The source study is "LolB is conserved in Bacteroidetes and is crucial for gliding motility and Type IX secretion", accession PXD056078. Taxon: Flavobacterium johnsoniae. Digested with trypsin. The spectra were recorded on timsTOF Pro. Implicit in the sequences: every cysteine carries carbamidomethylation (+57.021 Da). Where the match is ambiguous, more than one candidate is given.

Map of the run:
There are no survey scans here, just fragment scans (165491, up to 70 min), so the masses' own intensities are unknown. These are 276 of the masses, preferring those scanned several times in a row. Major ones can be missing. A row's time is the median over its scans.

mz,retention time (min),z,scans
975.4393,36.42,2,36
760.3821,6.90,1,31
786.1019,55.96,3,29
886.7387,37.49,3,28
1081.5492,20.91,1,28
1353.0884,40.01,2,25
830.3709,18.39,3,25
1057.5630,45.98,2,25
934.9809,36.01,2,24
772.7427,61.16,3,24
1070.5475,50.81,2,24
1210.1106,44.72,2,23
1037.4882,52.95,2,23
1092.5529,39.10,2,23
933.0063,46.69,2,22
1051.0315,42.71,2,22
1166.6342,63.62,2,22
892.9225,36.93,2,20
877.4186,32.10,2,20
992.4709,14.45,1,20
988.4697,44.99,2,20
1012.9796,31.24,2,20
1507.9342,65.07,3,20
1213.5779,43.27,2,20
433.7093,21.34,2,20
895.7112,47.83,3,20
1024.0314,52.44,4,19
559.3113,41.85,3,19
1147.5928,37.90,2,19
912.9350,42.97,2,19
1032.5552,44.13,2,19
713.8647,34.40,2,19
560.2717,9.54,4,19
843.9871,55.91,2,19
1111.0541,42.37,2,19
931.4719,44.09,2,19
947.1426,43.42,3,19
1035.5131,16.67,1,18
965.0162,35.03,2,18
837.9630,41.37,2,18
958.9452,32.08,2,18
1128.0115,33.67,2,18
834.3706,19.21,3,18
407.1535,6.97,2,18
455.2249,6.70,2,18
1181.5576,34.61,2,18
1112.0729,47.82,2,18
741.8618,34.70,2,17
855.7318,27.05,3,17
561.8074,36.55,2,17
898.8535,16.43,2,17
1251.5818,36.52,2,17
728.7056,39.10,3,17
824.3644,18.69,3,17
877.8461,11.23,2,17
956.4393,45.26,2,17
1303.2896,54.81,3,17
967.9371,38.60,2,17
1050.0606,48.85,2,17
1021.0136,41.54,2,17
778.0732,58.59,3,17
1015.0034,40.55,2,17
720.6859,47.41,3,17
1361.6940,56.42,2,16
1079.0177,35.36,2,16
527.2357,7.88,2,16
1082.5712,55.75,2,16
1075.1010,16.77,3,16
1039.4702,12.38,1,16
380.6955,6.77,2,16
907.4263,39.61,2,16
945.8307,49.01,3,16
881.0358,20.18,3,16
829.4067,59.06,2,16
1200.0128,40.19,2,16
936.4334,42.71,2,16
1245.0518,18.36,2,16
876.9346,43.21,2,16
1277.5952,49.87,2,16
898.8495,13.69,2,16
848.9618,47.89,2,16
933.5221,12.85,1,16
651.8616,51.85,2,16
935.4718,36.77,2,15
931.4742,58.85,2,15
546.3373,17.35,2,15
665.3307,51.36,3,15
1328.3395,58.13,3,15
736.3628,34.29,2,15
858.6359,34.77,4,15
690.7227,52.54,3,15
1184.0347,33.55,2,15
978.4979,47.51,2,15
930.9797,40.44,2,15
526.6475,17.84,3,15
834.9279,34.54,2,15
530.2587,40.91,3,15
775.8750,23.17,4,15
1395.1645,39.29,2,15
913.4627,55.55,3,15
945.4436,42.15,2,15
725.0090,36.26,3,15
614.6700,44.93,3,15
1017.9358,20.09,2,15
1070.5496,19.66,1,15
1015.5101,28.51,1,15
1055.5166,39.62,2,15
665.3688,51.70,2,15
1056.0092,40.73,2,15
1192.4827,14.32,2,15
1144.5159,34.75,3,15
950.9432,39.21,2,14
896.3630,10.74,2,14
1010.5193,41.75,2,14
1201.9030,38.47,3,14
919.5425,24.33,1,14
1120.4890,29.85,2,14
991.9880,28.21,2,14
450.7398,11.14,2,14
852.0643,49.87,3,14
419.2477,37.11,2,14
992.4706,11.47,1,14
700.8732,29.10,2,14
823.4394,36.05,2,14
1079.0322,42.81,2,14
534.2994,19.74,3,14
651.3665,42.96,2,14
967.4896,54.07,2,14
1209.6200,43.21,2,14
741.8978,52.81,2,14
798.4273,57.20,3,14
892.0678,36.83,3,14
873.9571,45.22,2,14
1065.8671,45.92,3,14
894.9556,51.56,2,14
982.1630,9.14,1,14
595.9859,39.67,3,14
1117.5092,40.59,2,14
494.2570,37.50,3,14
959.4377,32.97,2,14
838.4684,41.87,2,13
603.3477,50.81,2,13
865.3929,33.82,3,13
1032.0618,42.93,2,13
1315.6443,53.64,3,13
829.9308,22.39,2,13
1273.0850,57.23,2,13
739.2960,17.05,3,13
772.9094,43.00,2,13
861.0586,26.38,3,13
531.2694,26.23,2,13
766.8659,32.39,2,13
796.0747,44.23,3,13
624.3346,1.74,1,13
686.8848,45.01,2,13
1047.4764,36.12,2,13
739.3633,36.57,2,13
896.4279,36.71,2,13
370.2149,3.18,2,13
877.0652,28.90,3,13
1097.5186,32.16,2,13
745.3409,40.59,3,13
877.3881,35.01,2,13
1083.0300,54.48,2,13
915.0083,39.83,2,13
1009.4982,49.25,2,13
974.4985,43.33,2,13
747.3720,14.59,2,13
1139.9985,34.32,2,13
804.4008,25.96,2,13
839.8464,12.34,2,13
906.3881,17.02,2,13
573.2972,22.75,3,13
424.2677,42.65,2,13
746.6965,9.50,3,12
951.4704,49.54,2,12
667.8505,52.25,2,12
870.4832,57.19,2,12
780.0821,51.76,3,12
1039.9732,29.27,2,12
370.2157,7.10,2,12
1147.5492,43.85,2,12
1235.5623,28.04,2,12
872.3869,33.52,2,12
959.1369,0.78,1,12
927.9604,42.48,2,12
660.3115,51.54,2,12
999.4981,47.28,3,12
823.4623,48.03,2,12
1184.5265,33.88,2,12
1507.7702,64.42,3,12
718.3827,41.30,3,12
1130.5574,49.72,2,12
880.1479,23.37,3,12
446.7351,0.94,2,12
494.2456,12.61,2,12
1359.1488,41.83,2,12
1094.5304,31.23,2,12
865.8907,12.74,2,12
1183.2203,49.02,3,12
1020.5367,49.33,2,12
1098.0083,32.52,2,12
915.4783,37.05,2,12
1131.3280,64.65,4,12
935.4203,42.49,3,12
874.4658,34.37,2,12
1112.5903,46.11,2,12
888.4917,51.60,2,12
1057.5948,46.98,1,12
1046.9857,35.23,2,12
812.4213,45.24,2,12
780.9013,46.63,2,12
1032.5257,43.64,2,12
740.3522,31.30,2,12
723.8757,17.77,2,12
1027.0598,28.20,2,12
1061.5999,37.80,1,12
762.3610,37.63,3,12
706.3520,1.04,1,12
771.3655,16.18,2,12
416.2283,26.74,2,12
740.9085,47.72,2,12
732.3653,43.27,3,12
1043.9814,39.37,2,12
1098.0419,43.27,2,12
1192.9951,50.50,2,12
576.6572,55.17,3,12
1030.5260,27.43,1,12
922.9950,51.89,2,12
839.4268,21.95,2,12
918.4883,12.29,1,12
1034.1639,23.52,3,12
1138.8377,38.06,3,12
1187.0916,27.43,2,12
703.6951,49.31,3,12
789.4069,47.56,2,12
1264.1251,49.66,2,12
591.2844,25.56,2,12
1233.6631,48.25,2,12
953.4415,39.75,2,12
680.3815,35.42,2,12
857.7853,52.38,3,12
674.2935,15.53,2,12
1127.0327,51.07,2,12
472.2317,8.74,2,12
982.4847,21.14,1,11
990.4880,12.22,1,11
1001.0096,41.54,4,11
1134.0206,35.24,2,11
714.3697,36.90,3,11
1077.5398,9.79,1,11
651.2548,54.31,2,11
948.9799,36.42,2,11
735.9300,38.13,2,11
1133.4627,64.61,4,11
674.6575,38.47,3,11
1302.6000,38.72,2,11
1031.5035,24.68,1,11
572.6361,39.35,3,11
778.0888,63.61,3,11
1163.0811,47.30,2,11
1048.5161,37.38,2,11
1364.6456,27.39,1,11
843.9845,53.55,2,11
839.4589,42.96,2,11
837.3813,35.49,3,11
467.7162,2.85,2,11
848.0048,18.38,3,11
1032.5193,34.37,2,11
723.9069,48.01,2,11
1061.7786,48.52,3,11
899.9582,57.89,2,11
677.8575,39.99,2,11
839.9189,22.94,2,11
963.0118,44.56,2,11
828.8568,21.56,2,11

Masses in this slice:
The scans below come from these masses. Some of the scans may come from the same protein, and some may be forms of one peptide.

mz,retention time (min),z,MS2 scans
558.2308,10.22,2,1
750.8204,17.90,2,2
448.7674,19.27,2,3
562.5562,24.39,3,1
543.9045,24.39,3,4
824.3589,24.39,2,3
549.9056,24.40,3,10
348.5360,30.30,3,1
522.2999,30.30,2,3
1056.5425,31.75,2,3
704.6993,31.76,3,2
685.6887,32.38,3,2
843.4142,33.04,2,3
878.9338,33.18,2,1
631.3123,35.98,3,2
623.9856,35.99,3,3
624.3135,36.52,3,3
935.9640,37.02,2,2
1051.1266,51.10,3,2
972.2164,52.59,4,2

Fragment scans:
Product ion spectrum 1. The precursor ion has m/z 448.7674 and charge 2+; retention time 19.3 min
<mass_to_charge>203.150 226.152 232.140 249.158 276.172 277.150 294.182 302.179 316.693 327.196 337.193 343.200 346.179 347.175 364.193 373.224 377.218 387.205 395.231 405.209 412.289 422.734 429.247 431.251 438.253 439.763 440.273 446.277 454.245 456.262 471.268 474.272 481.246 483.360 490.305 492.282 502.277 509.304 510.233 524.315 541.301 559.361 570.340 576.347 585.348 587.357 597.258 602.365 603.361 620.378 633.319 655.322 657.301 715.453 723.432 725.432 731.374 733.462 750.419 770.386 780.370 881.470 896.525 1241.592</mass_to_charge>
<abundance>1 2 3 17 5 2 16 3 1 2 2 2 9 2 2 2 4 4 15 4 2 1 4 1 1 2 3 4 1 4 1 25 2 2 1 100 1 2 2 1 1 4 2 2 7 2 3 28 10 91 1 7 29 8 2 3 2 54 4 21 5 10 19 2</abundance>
Fragment annotation:
294.18  y2
395.23  y3
492.28  y4
620.38  y5
733.46  y6
302.18  b5²⁺
750.42  b6
276.17  y2-H2O
377.22  y3-H2O
474.27  y4-H2O
602.37  y5-H2O
715.45  y6-H2O
249.16  a2
439.76  p-H2O²⁺
896.53  p
346.18  internal PTF
Best hit: YLKPTFK
Posterior probability: 0.99
Source protein: TonB-dependent receptor (Fjoh_2248, A5FHN6)

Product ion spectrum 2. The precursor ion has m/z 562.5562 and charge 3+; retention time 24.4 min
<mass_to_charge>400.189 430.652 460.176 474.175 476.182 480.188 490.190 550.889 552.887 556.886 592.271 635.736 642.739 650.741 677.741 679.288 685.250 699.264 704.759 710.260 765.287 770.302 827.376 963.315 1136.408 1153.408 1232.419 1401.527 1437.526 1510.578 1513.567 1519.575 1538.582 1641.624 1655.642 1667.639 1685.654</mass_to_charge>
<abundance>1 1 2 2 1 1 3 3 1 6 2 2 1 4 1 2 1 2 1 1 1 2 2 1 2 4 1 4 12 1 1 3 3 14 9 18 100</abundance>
Fragment annotation:
592.27  y5
679.29  y6
1153.41  y10
650.74  y11²⁺
1437.53  y12
1538.58  y13
430.65  b7²⁺
699.26  b12²⁺
400.19  y3-H2O
710.26  y12-H2O²⁺
556.89  p-NH3³⁺
1685.65  p
Best hit: FTHFSDSFSSSENR + a calcium ion in place of two protons (+37.947 Da) (site open)
Posterior probability: 0.90
Source protein: TonB-dependent receptor (Fjoh_2248, A5FHN6)

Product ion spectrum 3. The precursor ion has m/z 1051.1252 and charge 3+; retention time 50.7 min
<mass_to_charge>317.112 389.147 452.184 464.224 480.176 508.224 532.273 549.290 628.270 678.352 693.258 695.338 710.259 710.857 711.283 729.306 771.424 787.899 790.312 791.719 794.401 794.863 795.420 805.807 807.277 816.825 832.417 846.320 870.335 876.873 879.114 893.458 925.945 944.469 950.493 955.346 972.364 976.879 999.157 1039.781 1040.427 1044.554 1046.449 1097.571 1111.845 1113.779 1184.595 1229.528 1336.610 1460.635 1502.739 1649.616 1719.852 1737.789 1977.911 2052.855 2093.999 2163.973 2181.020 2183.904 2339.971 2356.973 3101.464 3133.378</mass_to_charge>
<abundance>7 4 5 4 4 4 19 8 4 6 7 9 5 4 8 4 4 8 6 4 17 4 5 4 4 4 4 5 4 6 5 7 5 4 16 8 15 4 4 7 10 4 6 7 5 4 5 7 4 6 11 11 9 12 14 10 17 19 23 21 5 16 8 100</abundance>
Fragment annotation:
532.27  y4
695.34  y5
794.40  y6
893.46  y7
950.49  y8
1097.57  y9
549.29  y9²⁺
1184.60  y10
1502.74  y13
925.95  y16²⁺
1336.61  y23²⁺
317.11  b3
480.18  b4
710.26  b6
972.36  b8
1649.62  b14
807.28  b7-H2O
955.35  b8-NH3
2339.97  b21-H2O
Best hit: SNDYTEDFSNQNYAFGNSFGVVYEDIR
Posterior probability: 0.99
Source protein: TonB-dependent receptor (Fjoh_2248, A5FHN6)

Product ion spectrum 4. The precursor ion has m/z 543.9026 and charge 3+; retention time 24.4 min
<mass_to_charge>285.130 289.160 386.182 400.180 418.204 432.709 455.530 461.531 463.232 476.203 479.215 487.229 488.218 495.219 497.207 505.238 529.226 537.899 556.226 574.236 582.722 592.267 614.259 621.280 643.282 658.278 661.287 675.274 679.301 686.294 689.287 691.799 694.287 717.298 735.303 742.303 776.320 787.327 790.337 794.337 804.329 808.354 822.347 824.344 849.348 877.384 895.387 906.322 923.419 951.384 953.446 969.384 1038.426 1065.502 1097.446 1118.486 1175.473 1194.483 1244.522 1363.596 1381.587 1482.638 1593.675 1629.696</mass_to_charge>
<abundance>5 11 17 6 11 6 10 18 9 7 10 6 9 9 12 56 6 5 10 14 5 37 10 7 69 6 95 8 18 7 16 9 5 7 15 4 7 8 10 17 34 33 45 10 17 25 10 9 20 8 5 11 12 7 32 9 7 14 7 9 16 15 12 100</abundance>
Compared with scan 2, the neutral mass is about 55.96 Da lighter. The peaks in common include that scan's y5. Moved by the same mass: that scan's y10 to 1097.45, y12 to 1381.59, y13 to 1482.64.
Fragment annotation:
289.16  y2
418.20  y3
505.24  y4
592.27  y5
661.29  y6
808.35  y7
895.39  y8
1097.45  y10
1244.52  y11
1381.59  y12
1482.64  y13
386.18  b3
735.30  b6
822.35  b7
1038.43  b9
487.23  y4-H2O
488.22  y4-NH3
643.28  y6-H2O
790.34  y7-H2O
877.38  y8-H2O
497.21  y9-NH3²⁺
614.26  y11-NH3²⁺
717.30  b6-H2O
804.33  b7-H2O
951.38  b8-H2O
476.20  b8-H2O²⁺
1194.48  b11-H2O
537.90  p-H2O³⁺
1629.70  p
Best hit: FTHFSDSFS(-h2o)SSENR
Posterior probability: 0.85
Also possible: other, probability 0.15
Source protein: TonB-dependent receptor (Fjoh_2248, A5FHN6)

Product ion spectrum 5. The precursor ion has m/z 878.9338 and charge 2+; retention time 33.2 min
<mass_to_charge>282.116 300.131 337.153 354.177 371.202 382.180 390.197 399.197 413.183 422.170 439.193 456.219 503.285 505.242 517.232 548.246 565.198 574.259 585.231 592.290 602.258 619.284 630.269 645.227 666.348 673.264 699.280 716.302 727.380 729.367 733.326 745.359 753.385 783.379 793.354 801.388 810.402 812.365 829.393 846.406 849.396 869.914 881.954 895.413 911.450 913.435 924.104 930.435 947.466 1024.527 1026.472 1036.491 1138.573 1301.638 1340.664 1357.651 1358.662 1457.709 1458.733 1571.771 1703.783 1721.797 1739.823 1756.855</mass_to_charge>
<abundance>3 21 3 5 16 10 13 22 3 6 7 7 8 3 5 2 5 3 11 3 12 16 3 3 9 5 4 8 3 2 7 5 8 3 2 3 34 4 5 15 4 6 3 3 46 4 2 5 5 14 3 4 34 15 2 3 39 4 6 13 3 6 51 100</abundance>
Fragment annotation:
390.20  y3
503.29  y4
666.35  y5
753.39  y6
810.40  y7
911.45  y8
1024.53  y9
1138.57  y10
1301.64  y11
1358.66  y12
1457.71  y13
729.37  y13²⁺
1571.77  y14
300.13  b3
399.20  b4
456.22  b5
619.28  b6
733.33  b7
846.41  b8
947.47  b9
1340.66  y12-H2O
282.12  b3-H2O
439.19  b5-NH3
602.26  b6-NH3
716.30  b7-NH3
829.39  b8-NH3
930.44  b9-NH3
371.20  a4
869.91  p-H2O²⁺
1756.86  p
Best hit: ANNVGYNLTGSYLNEK
Posterior probability: 0.99
Source protein: TonB-dependent receptor (Fjoh_2248, A5FHN6)

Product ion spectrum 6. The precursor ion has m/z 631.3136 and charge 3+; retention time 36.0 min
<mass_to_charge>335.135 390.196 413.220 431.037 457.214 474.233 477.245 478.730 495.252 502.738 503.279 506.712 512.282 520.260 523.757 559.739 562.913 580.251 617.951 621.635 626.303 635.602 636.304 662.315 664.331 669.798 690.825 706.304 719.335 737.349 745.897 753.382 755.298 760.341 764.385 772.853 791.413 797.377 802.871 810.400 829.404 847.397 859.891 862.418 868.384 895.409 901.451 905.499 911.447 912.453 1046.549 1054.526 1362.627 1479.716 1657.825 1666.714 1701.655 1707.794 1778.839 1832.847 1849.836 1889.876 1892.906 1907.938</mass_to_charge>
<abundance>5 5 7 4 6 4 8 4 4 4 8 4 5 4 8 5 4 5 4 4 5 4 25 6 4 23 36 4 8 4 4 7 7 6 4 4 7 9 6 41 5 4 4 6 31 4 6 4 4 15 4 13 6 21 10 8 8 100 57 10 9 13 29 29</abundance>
Fragment annotation: nothing assigned
Best hit: not identified

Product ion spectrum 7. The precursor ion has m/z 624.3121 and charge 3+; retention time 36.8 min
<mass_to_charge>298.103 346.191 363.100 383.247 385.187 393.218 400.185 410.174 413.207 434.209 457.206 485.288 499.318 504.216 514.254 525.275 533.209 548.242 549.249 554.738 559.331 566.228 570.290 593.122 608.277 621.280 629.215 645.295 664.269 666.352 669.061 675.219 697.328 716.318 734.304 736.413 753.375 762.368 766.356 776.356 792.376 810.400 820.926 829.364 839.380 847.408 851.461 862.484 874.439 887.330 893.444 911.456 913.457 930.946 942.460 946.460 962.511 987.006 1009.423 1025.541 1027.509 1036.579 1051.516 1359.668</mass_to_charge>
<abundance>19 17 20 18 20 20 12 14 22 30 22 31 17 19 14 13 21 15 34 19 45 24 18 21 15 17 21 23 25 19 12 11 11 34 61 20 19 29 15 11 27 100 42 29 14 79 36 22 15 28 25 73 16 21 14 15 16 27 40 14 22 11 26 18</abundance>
Fragment annotation:
666.35  y5
753.38  y6
810.40  y7
911.46  y8
570.29  y10²⁺
1359.67  y12
413.21  b4
847.41  b8
792.38  y7-H2O
893.44  y8-H2O
942.46  b9-H2O
385.19  internal NNVG
434.21  internal NVGY
Best hit: LANNVGYN(deam)LTGSYLNEK
Posterior probability: 0.40
Also possible: LAN(deam)NVGYNLTGSYLNEK, probability 0.30; LANN(deam)VGYNLTGSYLNEK, probability 0.25
Localization is not certain.
Source protein: TonB-dependent receptor (Fjoh_2248, A5FHN6)

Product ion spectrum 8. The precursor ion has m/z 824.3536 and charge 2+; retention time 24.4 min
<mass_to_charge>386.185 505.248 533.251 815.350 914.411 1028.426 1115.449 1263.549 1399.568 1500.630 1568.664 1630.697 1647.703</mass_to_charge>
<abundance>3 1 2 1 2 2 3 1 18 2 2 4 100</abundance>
Compared with scan 4, the neutral mass is about 18.01 Da heavier. Recurring here: that scan's b3. Shifted by that mass: that scan's y10 to 1115.45, y12 to 1399.57, y13 to 1500.63.
Fragment annotation:
1028.43  y9
1115.45  y10
1399.57  y12
1500.63  y13
386.19  b3
533.25  b4
815.35  p-H2O²⁺
1647.70  p
Best hit: FTHFSDSFSSSENR
Posterior probability: 0.90
Source protein: TonB-dependent receptor (Fjoh_2248, A5FHN6)

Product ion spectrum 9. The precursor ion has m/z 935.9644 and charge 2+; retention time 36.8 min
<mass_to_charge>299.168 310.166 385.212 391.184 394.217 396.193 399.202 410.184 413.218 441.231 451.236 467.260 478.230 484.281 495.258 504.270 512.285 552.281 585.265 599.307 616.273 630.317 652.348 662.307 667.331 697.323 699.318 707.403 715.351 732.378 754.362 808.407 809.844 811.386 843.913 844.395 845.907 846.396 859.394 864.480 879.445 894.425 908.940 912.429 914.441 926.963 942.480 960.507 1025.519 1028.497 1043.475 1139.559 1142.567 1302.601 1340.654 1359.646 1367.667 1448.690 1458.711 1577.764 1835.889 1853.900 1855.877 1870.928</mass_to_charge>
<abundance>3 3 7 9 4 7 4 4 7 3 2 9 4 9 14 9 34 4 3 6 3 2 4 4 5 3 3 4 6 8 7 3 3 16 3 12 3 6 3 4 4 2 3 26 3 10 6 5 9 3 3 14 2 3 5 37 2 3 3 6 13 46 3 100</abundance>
Fragment annotation:
391.18  y3
504.27  y4
667.33  y5
754.36  y6
811.39  y7
912.43  y8
1025.52  y9
1139.56  y10
1302.60  y11
1359.65  y12
1458.71  y13
843.91  y15²⁺
299.17  b3
413.22  b4
512.29  b5
732.38  b7
1367.67  b13
894.43  y8-H2O
396.19  b4-NH3
495.26  b5-NH3
552.28  b6-NH3
715.35  b7-NH3
942.48  b9-NH3
1577.76  b15-H2O
926.96  p-H2O²⁺
1870.93  p
399.20  internal ANNV
Best hit: LANNVGYNLTGSYLN(deam)EK
Posterior probability: 0.95
Source protein: TonB-dependent receptor (Fjoh_2248, A5FHN6)

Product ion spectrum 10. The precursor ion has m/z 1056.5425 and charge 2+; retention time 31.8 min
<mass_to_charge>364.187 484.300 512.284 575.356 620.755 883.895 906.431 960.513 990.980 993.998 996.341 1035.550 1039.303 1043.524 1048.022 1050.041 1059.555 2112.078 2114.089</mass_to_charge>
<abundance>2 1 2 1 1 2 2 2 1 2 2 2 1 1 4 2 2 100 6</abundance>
Fragment annotation:
512.28  b5
990.98  y18-H2O²⁺
1043.52  b10-NH3
1048.02  p-NH3²⁺
2112.08  p
Best hit: LANNVGYNLTGSYLNEKNK
Posterior probability: 0.60
Also possible: other, probability 0.40
Source protein: TonB-dependent receptor (Fjoh_2248, A5FHN6), if the peptide is right

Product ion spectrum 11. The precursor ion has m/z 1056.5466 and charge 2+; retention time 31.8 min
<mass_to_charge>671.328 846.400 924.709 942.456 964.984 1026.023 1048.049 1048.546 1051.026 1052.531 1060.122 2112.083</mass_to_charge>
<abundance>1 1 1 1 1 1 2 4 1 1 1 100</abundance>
Fragment annotation:
1052.53  y9
846.40  b8
942.46  b9-NH3
2112.08  p
Best hit: LANNVGYNLTGSYLNEKNK
Posterior probability: 0.60
Also possible: other, probability 0.40
Source protein: TonB-dependent receptor (Fjoh_2248, A5FHN6), if the peptide is right

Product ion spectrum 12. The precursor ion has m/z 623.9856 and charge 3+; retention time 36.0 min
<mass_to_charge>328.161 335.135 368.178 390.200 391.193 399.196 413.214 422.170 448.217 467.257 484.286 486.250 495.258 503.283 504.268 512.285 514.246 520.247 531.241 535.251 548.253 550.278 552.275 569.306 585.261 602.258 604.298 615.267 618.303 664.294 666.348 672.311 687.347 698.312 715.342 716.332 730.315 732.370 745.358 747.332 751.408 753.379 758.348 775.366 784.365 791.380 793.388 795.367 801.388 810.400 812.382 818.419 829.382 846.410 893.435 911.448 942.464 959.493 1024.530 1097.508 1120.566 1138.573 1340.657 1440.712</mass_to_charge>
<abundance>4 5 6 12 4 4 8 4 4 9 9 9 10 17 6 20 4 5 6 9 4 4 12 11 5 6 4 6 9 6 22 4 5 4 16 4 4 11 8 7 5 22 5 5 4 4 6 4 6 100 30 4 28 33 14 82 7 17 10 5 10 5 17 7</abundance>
Relative to scan 9, the neutral mass is about 0.98 Da lighter. The peaks in common include that scan's b4, b5 and b7. Moved by the same mass: that scan's y3 to 390.20, y4 to 503.28, y5 to 666.35, y6 to 753.38, y7 to 810.40.
Fragment annotation:
390.20  y3
503.28  y4
666.35  y5
753.38  y6
810.40  y7
911.45  y8
1024.53  y9
1138.57  y10
413.21  b4
512.29  b5
569.31  b6
732.37  b7
846.41  b8
959.49  b9
486.25  y4-NH3
893.44  y8-H2O
1120.57  y10-H2O
1340.66  y12-H2O
1440.71  y13-NH3
495.26  b5-NH3
552.28  b6-NH3
715.34  b7-NH3
829.38  b8-NH3
942.46  b9-NH3
484.29  a5
818.42  a8
618.30  p-NH3³⁺
328.16  internal NNV
335.14  internal GYN
399.20  internal ANNV
448.22  internal GYNL
Best hit: LANNVGYNLTGSYLNEK
Posterior probability: 0.99
Source protein: TonB-dependent receptor (Fjoh_2248, A5FHN6)

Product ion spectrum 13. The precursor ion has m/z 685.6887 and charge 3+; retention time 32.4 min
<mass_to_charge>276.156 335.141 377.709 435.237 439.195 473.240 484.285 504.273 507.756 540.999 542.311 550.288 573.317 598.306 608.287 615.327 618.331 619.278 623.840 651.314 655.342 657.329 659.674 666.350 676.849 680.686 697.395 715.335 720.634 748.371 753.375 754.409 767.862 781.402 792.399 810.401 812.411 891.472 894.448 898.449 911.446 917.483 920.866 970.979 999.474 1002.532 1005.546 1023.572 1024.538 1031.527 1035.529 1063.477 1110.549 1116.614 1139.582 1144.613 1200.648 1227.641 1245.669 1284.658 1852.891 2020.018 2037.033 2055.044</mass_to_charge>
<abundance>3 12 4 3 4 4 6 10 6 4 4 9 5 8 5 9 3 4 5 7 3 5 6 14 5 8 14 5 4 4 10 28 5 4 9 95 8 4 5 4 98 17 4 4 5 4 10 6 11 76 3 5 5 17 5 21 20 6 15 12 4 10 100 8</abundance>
Against scan 12, the neutral mass is about 185.11 Da heavier. The peaks in common include that scan's y5, y6, y7, y8 and y9. Shifted by that mass: scan 12's b5 to 697.40 (b7 here), b6 to 754.41 (b8 here), b7 to 917.48 (b9 here), b8 to 1031.53 (b10 here), b9 to 1144.61 (b11 here).
Fragment annotation:
276.16  y2
666.35  y5
753.38  y6
810.40  y7
911.45  y8
1024.54  y9
651.31  y11²⁺
484.29  b5
697.40  b7
754.41  b8
377.71  b8²⁺
917.48  b9
1031.53  b10
1144.61  b11
1245.67  b12
792.40  y7-H2O
1852.89  y17-NH3
507.76  b10-NH3²⁺
1227.64  b12-H2O
1284.66  b13-H2O
1116.61  a11
2055.04  p
Best hit: GKLANNVGYNLTGSYLNEK
Posterior probability: 0.99
Source protein: TonB-dependent receptor (Fjoh_2248, A5FHN6)

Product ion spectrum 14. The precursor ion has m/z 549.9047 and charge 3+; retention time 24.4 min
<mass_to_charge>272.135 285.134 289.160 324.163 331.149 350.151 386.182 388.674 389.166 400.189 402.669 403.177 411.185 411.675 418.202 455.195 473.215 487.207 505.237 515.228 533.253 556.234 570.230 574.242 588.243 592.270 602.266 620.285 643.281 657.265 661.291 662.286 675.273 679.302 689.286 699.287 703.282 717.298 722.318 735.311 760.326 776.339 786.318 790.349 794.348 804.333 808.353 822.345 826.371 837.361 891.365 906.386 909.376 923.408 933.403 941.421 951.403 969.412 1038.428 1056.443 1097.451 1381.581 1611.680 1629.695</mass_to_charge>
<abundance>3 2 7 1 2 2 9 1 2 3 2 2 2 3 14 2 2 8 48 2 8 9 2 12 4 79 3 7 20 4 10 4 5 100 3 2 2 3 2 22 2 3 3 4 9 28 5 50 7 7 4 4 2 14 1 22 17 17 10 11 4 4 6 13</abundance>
Relative to scan 4, the neutral mass is about 18.01 Da heavier. Shared peaks include that scan's b3, b6, b7, y2, y3, y4 and y5. Moved by the same mass: that scan's b9 to 1056.44, y6 to 679.30, y7 to 826.37.
Fragment annotation:
289.16  y2
418.20  y3
505.24  y4
592.27  y5
679.30  y6
826.37  y7
386.18  b3
533.25  b4
620.29  b5
735.31  b6
822.35  b7
411.68  b7²⁺
969.41  b8
1056.44  b9
272.14  y2-NH3
661.29  y6-H2O
331.15  y6-H2O²⁺
808.35  y7-H2O
1097.45  y10-H2O
1381.58  y12-H2O
717.30  b6-H2O
804.33  b7-H2O
402.67  b7-H2O²⁺
951.40  b8-H2O
1038.43  b9-H2O
794.35  a7
941.42  a8
285.13  internal HF
473.22  internal THFS
Best hit: FTHFSDSFSSSENR
Posterior probability: 0.99
Source protein: TonB-dependent receptor (Fjoh_2248, A5FHN6)

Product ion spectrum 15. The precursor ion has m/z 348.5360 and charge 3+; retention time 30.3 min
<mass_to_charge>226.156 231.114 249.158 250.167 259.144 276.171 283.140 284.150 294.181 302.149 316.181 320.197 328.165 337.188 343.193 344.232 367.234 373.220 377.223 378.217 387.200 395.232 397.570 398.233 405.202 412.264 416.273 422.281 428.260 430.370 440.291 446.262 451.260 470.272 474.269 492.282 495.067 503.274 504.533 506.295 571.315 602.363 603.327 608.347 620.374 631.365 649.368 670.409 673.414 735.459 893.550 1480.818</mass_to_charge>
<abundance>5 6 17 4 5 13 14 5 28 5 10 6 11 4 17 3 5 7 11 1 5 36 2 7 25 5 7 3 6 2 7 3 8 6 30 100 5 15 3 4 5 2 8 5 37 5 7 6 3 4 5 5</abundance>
Relative to scan 1, the neutral mass is about 147.07 Da heavier. Shared peaks include that scan's y2, y3, y4 and y5.
Fragment annotation:
294.18  y2
395.23  y3
492.28  y4
620.37  y5
367.23  y6²⁺
649.37  b5
276.17  y2-H2O
377.22  y3-H2O
474.27  y4-H2O
602.36  y5-H2O
631.37  b5-H2O
316.18  b5-H2O²⁺
283.14  a2
226.16  internal KP
Best hit: FYLKPTFK
Posterior probability: 0.99
Source protein: TonB-dependent receptor (Fjoh_2248, A5FHN6)

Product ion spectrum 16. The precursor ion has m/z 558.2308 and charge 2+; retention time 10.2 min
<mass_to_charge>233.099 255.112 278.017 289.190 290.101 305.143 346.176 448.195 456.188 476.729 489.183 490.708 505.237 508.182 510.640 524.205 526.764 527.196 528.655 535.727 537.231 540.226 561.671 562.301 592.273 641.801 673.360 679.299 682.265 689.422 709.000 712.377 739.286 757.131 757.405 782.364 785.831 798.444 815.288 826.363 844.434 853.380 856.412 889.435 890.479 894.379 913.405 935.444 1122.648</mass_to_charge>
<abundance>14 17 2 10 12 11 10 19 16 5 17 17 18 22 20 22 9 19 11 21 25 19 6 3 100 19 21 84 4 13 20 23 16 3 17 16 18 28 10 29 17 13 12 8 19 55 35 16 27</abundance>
Compared with scan 14, this peptide measures about 532.25 Da lighter. Recurring here: scan 14's y4, y5, y6 and y7. Shifted by that mass: scan 14's b7 to 290.10 (b3 here), b9 to 524.21 (b5 here).
Fragment annotation:
505.24  y4
592.27  y5
679.30  y6
826.36  y7
913.41  y8
290.10  b3
524.21  b5
448.20  y8-H2O²⁺
Best hit: SDSFSSSENR
Posterior probability: 0.99
Source protein: TonB-dependent receptor (Fjoh_2248, A5FHN6)

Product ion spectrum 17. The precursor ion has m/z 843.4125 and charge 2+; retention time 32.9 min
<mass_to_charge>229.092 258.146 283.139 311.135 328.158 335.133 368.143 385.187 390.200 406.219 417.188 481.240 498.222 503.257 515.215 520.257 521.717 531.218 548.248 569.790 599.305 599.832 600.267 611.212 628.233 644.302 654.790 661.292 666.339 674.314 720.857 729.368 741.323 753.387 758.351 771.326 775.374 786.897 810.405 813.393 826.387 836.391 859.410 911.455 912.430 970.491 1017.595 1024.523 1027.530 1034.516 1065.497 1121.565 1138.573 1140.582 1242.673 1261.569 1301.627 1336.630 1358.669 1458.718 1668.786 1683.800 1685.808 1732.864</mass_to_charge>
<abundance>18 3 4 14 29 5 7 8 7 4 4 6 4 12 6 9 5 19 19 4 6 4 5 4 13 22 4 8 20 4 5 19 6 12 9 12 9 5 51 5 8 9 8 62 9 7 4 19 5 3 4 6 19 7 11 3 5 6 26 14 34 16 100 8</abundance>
Against scan 5, this peptide measures about 71.04 Da lighter. Shared peaks include that scan's y6, y7, y8, y9, y10, y11, y12 and y13²⁺. Moved by the same mass: scan 5's b3 to 229.09 (b2 here), b4 to 328.16 (b3 here), b5 to 385.19 (b4 here), b6 to 548.25 (b5 here), b8 to 775.37 (b7 here).
Fragment annotation:
390.20  y3
666.34  y5
753.39  y6
810.41  y7
911.46  y8
1024.52  y9
1138.57  y10
569.79  y10²⁺
1301.63  y11
1358.67  y12
729.37  y13²⁺
229.09  b2
328.16  b3
385.19  b4
548.25  b5
775.37  b7
258.15  y2-H2O
1121.57  y10-NH3
720.86  y13-NH3²⁺
311.14  b3-NH3
531.22  b5-NH3
758.35  b7-NH3
859.41  b8-NH3
1685.81  p
335.13  internal GYN
Best hit: NNVGYNLTGSYLNEK
Posterior probability: 0.99
Source protein: TonB-dependent receptor (Fjoh_2248, A5FHN6)

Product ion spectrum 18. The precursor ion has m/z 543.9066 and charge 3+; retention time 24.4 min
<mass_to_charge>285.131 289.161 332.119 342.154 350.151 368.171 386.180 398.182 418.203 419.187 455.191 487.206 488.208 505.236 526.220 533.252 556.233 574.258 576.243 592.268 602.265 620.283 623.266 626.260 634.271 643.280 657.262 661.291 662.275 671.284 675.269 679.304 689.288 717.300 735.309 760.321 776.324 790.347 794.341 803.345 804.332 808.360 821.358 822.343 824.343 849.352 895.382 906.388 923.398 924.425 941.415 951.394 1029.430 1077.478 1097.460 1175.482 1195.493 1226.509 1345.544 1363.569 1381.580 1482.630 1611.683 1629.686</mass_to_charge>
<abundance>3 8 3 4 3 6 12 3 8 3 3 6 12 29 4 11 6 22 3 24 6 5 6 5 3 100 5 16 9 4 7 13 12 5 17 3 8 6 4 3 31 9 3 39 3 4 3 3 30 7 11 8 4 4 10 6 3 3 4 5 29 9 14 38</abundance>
The same precursor as scan 4 and at about the same time. Recurring here: that scan's y4, y5, y6, y7, y8, y10, y12 and y13.
Fragment annotation:
289.16  y2
418.20  y3
505.24  y4
592.27  y5
661.29  y6
808.36  y7
895.38  y8
1097.46  y10
1381.58  y12
1482.63  y13
386.18  b3
533.25  b4
620.28  b5
735.31  b6
822.34  b7
488.21  y4-NH3
574.26  y5-H2O
643.28  y6-H2O
790.35  y7-H2O
1226.51  y11-H2O
1363.57  y12-H2O
368.17  b3-H2O
602.27  b5-H2O
717.30  b6-H2O
804.33  b7-H2O
951.39  b8-H2O
662.28  b12-H2O²⁺
1629.69  p
Best hit: FTHFSDSFS(-h2o)SSENR
Posterior probability: 0.55
Also possible: FTHFSDSFSS(-h2o)SENR, probability 0.10; other, probability 0.35
Localization is not certain.
Source protein: TonB-dependent receptor (Fjoh_2248, A5FHN6), if the peptide is right

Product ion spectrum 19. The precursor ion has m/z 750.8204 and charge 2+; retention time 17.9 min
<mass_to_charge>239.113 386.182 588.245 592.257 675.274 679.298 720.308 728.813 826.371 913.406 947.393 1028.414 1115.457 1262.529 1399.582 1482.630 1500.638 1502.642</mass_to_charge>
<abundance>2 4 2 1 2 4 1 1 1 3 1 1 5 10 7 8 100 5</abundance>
Relative to scan 14, this peptide measures about 147.07 Da lighter. Recurring here: that scan's y6 and y7. Moved by the same mass: scan 14's b3 to 239.11 (b2 here), b4 to 386.18 (b3 here), b6 to 588.25 (b5 here), b7 to 675.27 (b6 here).
Fragment annotation:
679.30  y6
826.37  y7
913.41  y8
1028.41  y9
1115.46  y10
1262.53  y11
1399.58  y12
239.11  b2
386.18  b3
588.25  b5
675.27  b6
1500.64  p
Best hit: THFSDSFSSSENR
Posterior probability: 0.99
Source protein: TonB-dependent receptor (Fjoh_2248, A5FHN6)

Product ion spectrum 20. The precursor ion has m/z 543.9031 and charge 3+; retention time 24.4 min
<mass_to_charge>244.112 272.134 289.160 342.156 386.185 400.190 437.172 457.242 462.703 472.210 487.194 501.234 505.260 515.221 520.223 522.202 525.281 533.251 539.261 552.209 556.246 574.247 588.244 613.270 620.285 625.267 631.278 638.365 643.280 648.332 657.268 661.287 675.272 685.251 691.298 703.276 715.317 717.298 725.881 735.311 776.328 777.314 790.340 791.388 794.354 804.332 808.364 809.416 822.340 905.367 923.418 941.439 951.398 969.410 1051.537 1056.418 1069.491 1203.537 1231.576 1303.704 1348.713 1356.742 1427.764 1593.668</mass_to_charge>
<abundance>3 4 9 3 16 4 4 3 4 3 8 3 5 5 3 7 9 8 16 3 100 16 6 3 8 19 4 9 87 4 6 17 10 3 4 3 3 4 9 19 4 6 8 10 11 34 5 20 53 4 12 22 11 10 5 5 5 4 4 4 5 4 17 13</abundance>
Fragment annotation:
289.16  y2
400.19  y3
244.11  y4²⁺
574.25  y5
661.29  y6
808.36  y7
691.30  y12²⁺
386.19  b3
533.25  b4
620.29  b5
735.31  b6
822.34  b7
969.41  b8
272.13  y2-NH3
556.25  y5-H2O
643.28  y6-H2O
790.34  y7-H2O
717.30  b6-H2O
804.33  b7-H2O
951.40  b8-H2O
487.19  internal HFSD
Best hit: FTHFSDSFSSSE(-h2o)NR
Posterior probability: 0.35
Also possible: FTHFSDSFSSS(-h2o)ENR, probability 0.30; FTHFSDSFSS(-h2o)SENR, probability 0.25
Localization is not certain.
Source protein: TonB-dependent receptor (Fjoh_2248, A5FHN6)

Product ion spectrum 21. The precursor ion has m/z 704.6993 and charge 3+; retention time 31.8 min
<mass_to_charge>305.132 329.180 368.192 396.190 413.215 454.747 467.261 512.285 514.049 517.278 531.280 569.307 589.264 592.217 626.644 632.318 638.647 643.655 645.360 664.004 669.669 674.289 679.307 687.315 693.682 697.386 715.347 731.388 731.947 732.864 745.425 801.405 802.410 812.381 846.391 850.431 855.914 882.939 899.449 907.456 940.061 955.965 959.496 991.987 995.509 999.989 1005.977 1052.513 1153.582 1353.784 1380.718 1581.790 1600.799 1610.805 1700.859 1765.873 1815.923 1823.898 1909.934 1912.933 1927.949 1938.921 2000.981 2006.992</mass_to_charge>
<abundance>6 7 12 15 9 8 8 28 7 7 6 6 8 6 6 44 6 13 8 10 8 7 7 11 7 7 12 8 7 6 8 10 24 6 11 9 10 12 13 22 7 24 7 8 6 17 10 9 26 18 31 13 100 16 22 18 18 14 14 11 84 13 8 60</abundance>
Compared with scan 12, the neutral mass is about 242.14 Da heavier. Shared peaks include scan 12's b4, b5, b6 and b9. Moved by the same mass: that scan's y4 to 745.43 (y6 here), y6 to 995.51 (y8 here), y8 to 1153.58 (y10 here), y10 to 1380.72 (y12 here).
Fragment annotation:
745.43  y6
454.75  y7²⁺
995.51  y8
1153.58  y10
1380.72  y12
1600.80  y14
850.43  y15²⁺
907.46  y16²⁺
1927.95  y17
999.99  y18²⁺
413.22  b4
512.29  b5
569.31  b6
959.50  b9
1909.93  y17-H2O
955.97  y17-NH3²⁺
396.19  b4-NH3
715.35  b7-NH3
329.18  internal NLT
Best hit: LANNVGYNLTGSYLNEKNK
Posterior probability: 0.99
Source protein: TonB-dependent receptor (Fjoh_2248, A5FHN6)

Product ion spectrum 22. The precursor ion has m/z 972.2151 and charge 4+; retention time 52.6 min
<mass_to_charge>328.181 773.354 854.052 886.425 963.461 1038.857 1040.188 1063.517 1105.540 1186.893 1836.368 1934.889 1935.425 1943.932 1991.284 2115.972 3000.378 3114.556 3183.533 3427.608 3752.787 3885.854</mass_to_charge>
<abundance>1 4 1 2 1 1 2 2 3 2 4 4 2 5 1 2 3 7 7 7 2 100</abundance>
Fragment annotation:
3000.38  y26
3427.61  y30
1186.89  y31³⁺
1836.37  y32²⁺
328.18  b3
773.35  b7
886.43  b8
Best hit: VDIMDQAINTNIIVDHVSGSFEHNYAWDNTEPLK
Posterior probability: 0.60
Also possible: other, probability 0.40
Source protein: TonB-dependent receptor (Fjoh_2248, A5FHN6), if the peptide is right

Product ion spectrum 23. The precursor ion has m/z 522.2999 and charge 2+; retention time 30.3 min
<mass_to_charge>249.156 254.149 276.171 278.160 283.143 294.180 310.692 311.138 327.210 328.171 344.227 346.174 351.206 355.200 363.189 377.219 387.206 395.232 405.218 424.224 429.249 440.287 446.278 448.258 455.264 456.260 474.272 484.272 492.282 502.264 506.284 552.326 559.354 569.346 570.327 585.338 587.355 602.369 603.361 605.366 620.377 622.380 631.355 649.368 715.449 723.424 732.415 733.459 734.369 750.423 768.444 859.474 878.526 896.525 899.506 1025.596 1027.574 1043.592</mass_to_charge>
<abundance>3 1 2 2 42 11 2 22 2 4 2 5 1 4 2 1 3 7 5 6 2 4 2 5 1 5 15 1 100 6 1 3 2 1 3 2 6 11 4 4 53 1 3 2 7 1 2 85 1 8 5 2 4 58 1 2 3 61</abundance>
Same neutral mass as scan 15, at another charge and at about the same time. Recurring here: that scan's b5, y2, y3, y4 and y5.
Fragment annotation:
294.18  y2
395.23  y3
492.28  y4
620.38  y5
310.69  y5²⁺
733.46  y6
896.53  y7
311.14  b2
424.22  b3
552.33  b4
649.37  b5
750.42  b6
276.17  y2-H2O
377.22  y3-H2O
474.27  y4-H2O
602.37  y5-H2O
603.36  y5-NH3
715.45  y6-H2O
878.53  y7-H2O
631.36  b5-H2O
732.42  b6-H2O
283.14  a2
1043.59  p
346.17  internal PTF
440.29  internal LKPT
Best hit: FYLKPTFK
Posterior probability: 0.99
Source protein: TonB-dependent receptor (Fjoh_2248, A5FHN6)

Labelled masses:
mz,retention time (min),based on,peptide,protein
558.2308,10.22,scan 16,SDSFSSSENR,TonB-dependent receptor (A5FHN6)
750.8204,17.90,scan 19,THFSDSFSSSENR,TonB-dependent receptor (A5FHN6)
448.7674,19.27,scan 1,YLKPTFK,TonB-dependent receptor (A5FHN6)
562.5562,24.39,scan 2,"FTHFSDSFSSSENR, carrying a calcium ion in place of two protons (+37.947 Da) at an undetermined site",TonB-dependent receptor (A5FHN6)
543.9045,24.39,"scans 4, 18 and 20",FTHFSDSFS(-h2o)SSENR,TonB-dependent receptor (A5FHN6)
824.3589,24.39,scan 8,FTHFSDSFSSSENR,TonB-dependent receptor (A5FHN6)
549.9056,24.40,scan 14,FTHFSDSFSSSENR,TonB-dependent receptor (A5FHN6)
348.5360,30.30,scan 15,FYLKPTFK,TonB-dependent receptor (A5FHN6)
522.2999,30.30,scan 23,FYLKPTFK,TonB-dependent receptor (A5FHN6)
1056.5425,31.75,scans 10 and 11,LANNVGYNLTGSYLNEKNK (uncertain),"TonB-dependent receptor (A5FHN6), if the peptide is right"
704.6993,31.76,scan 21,LANNVGYNLTGSYLNEKNK,TonB-dependent receptor (A5FHN6)
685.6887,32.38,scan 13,GKLANNVGYNLTGSYLNEK,TonB-dependent receptor (A5FHN6)
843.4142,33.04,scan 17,NNVGYNLTGSYLNEK,TonB-dependent receptor (A5FHN6)
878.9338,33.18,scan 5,ANNVGYNLTGSYLNEK,TonB-dependent receptor (A5FHN6)
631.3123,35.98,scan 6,unknown,-
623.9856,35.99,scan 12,LANNVGYNLTGSYLNEK,TonB-dependent receptor (A5FHN6)
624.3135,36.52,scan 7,LANNVGYN(deam)LTGSYLNEK (site uncertain),TonB-dependent receptor (A5FHN6)
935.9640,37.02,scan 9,LANNVGYNLTGSYLN(deam)EK,TonB-dependent receptor (A5FHN6)
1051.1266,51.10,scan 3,SNDYTEDFSNQNYAFGNSFGVVYEDIR,TonB-dependent receptor (A5FHN6)
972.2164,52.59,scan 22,VDIMDQAINTNIIVDHVSGSFEHNYAWDNTEPLK (uncertain),"TonB-dependent receptor (A5FHN6), if the peptide is right"

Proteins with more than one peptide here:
- Scans 1, 2, 3, 4, 5, 7, 8, 9, 12, 13, 14, 15, 16, 17, 19, 20, 21 and 23: 11 peptides of TonB-dependent receptor (Fjoh_2248, A5FHN6). These scans cover residues 236-257, 394-414 and 419-445 of its 585 residues. Scans 10, 11, 18 and 22 may belong here too.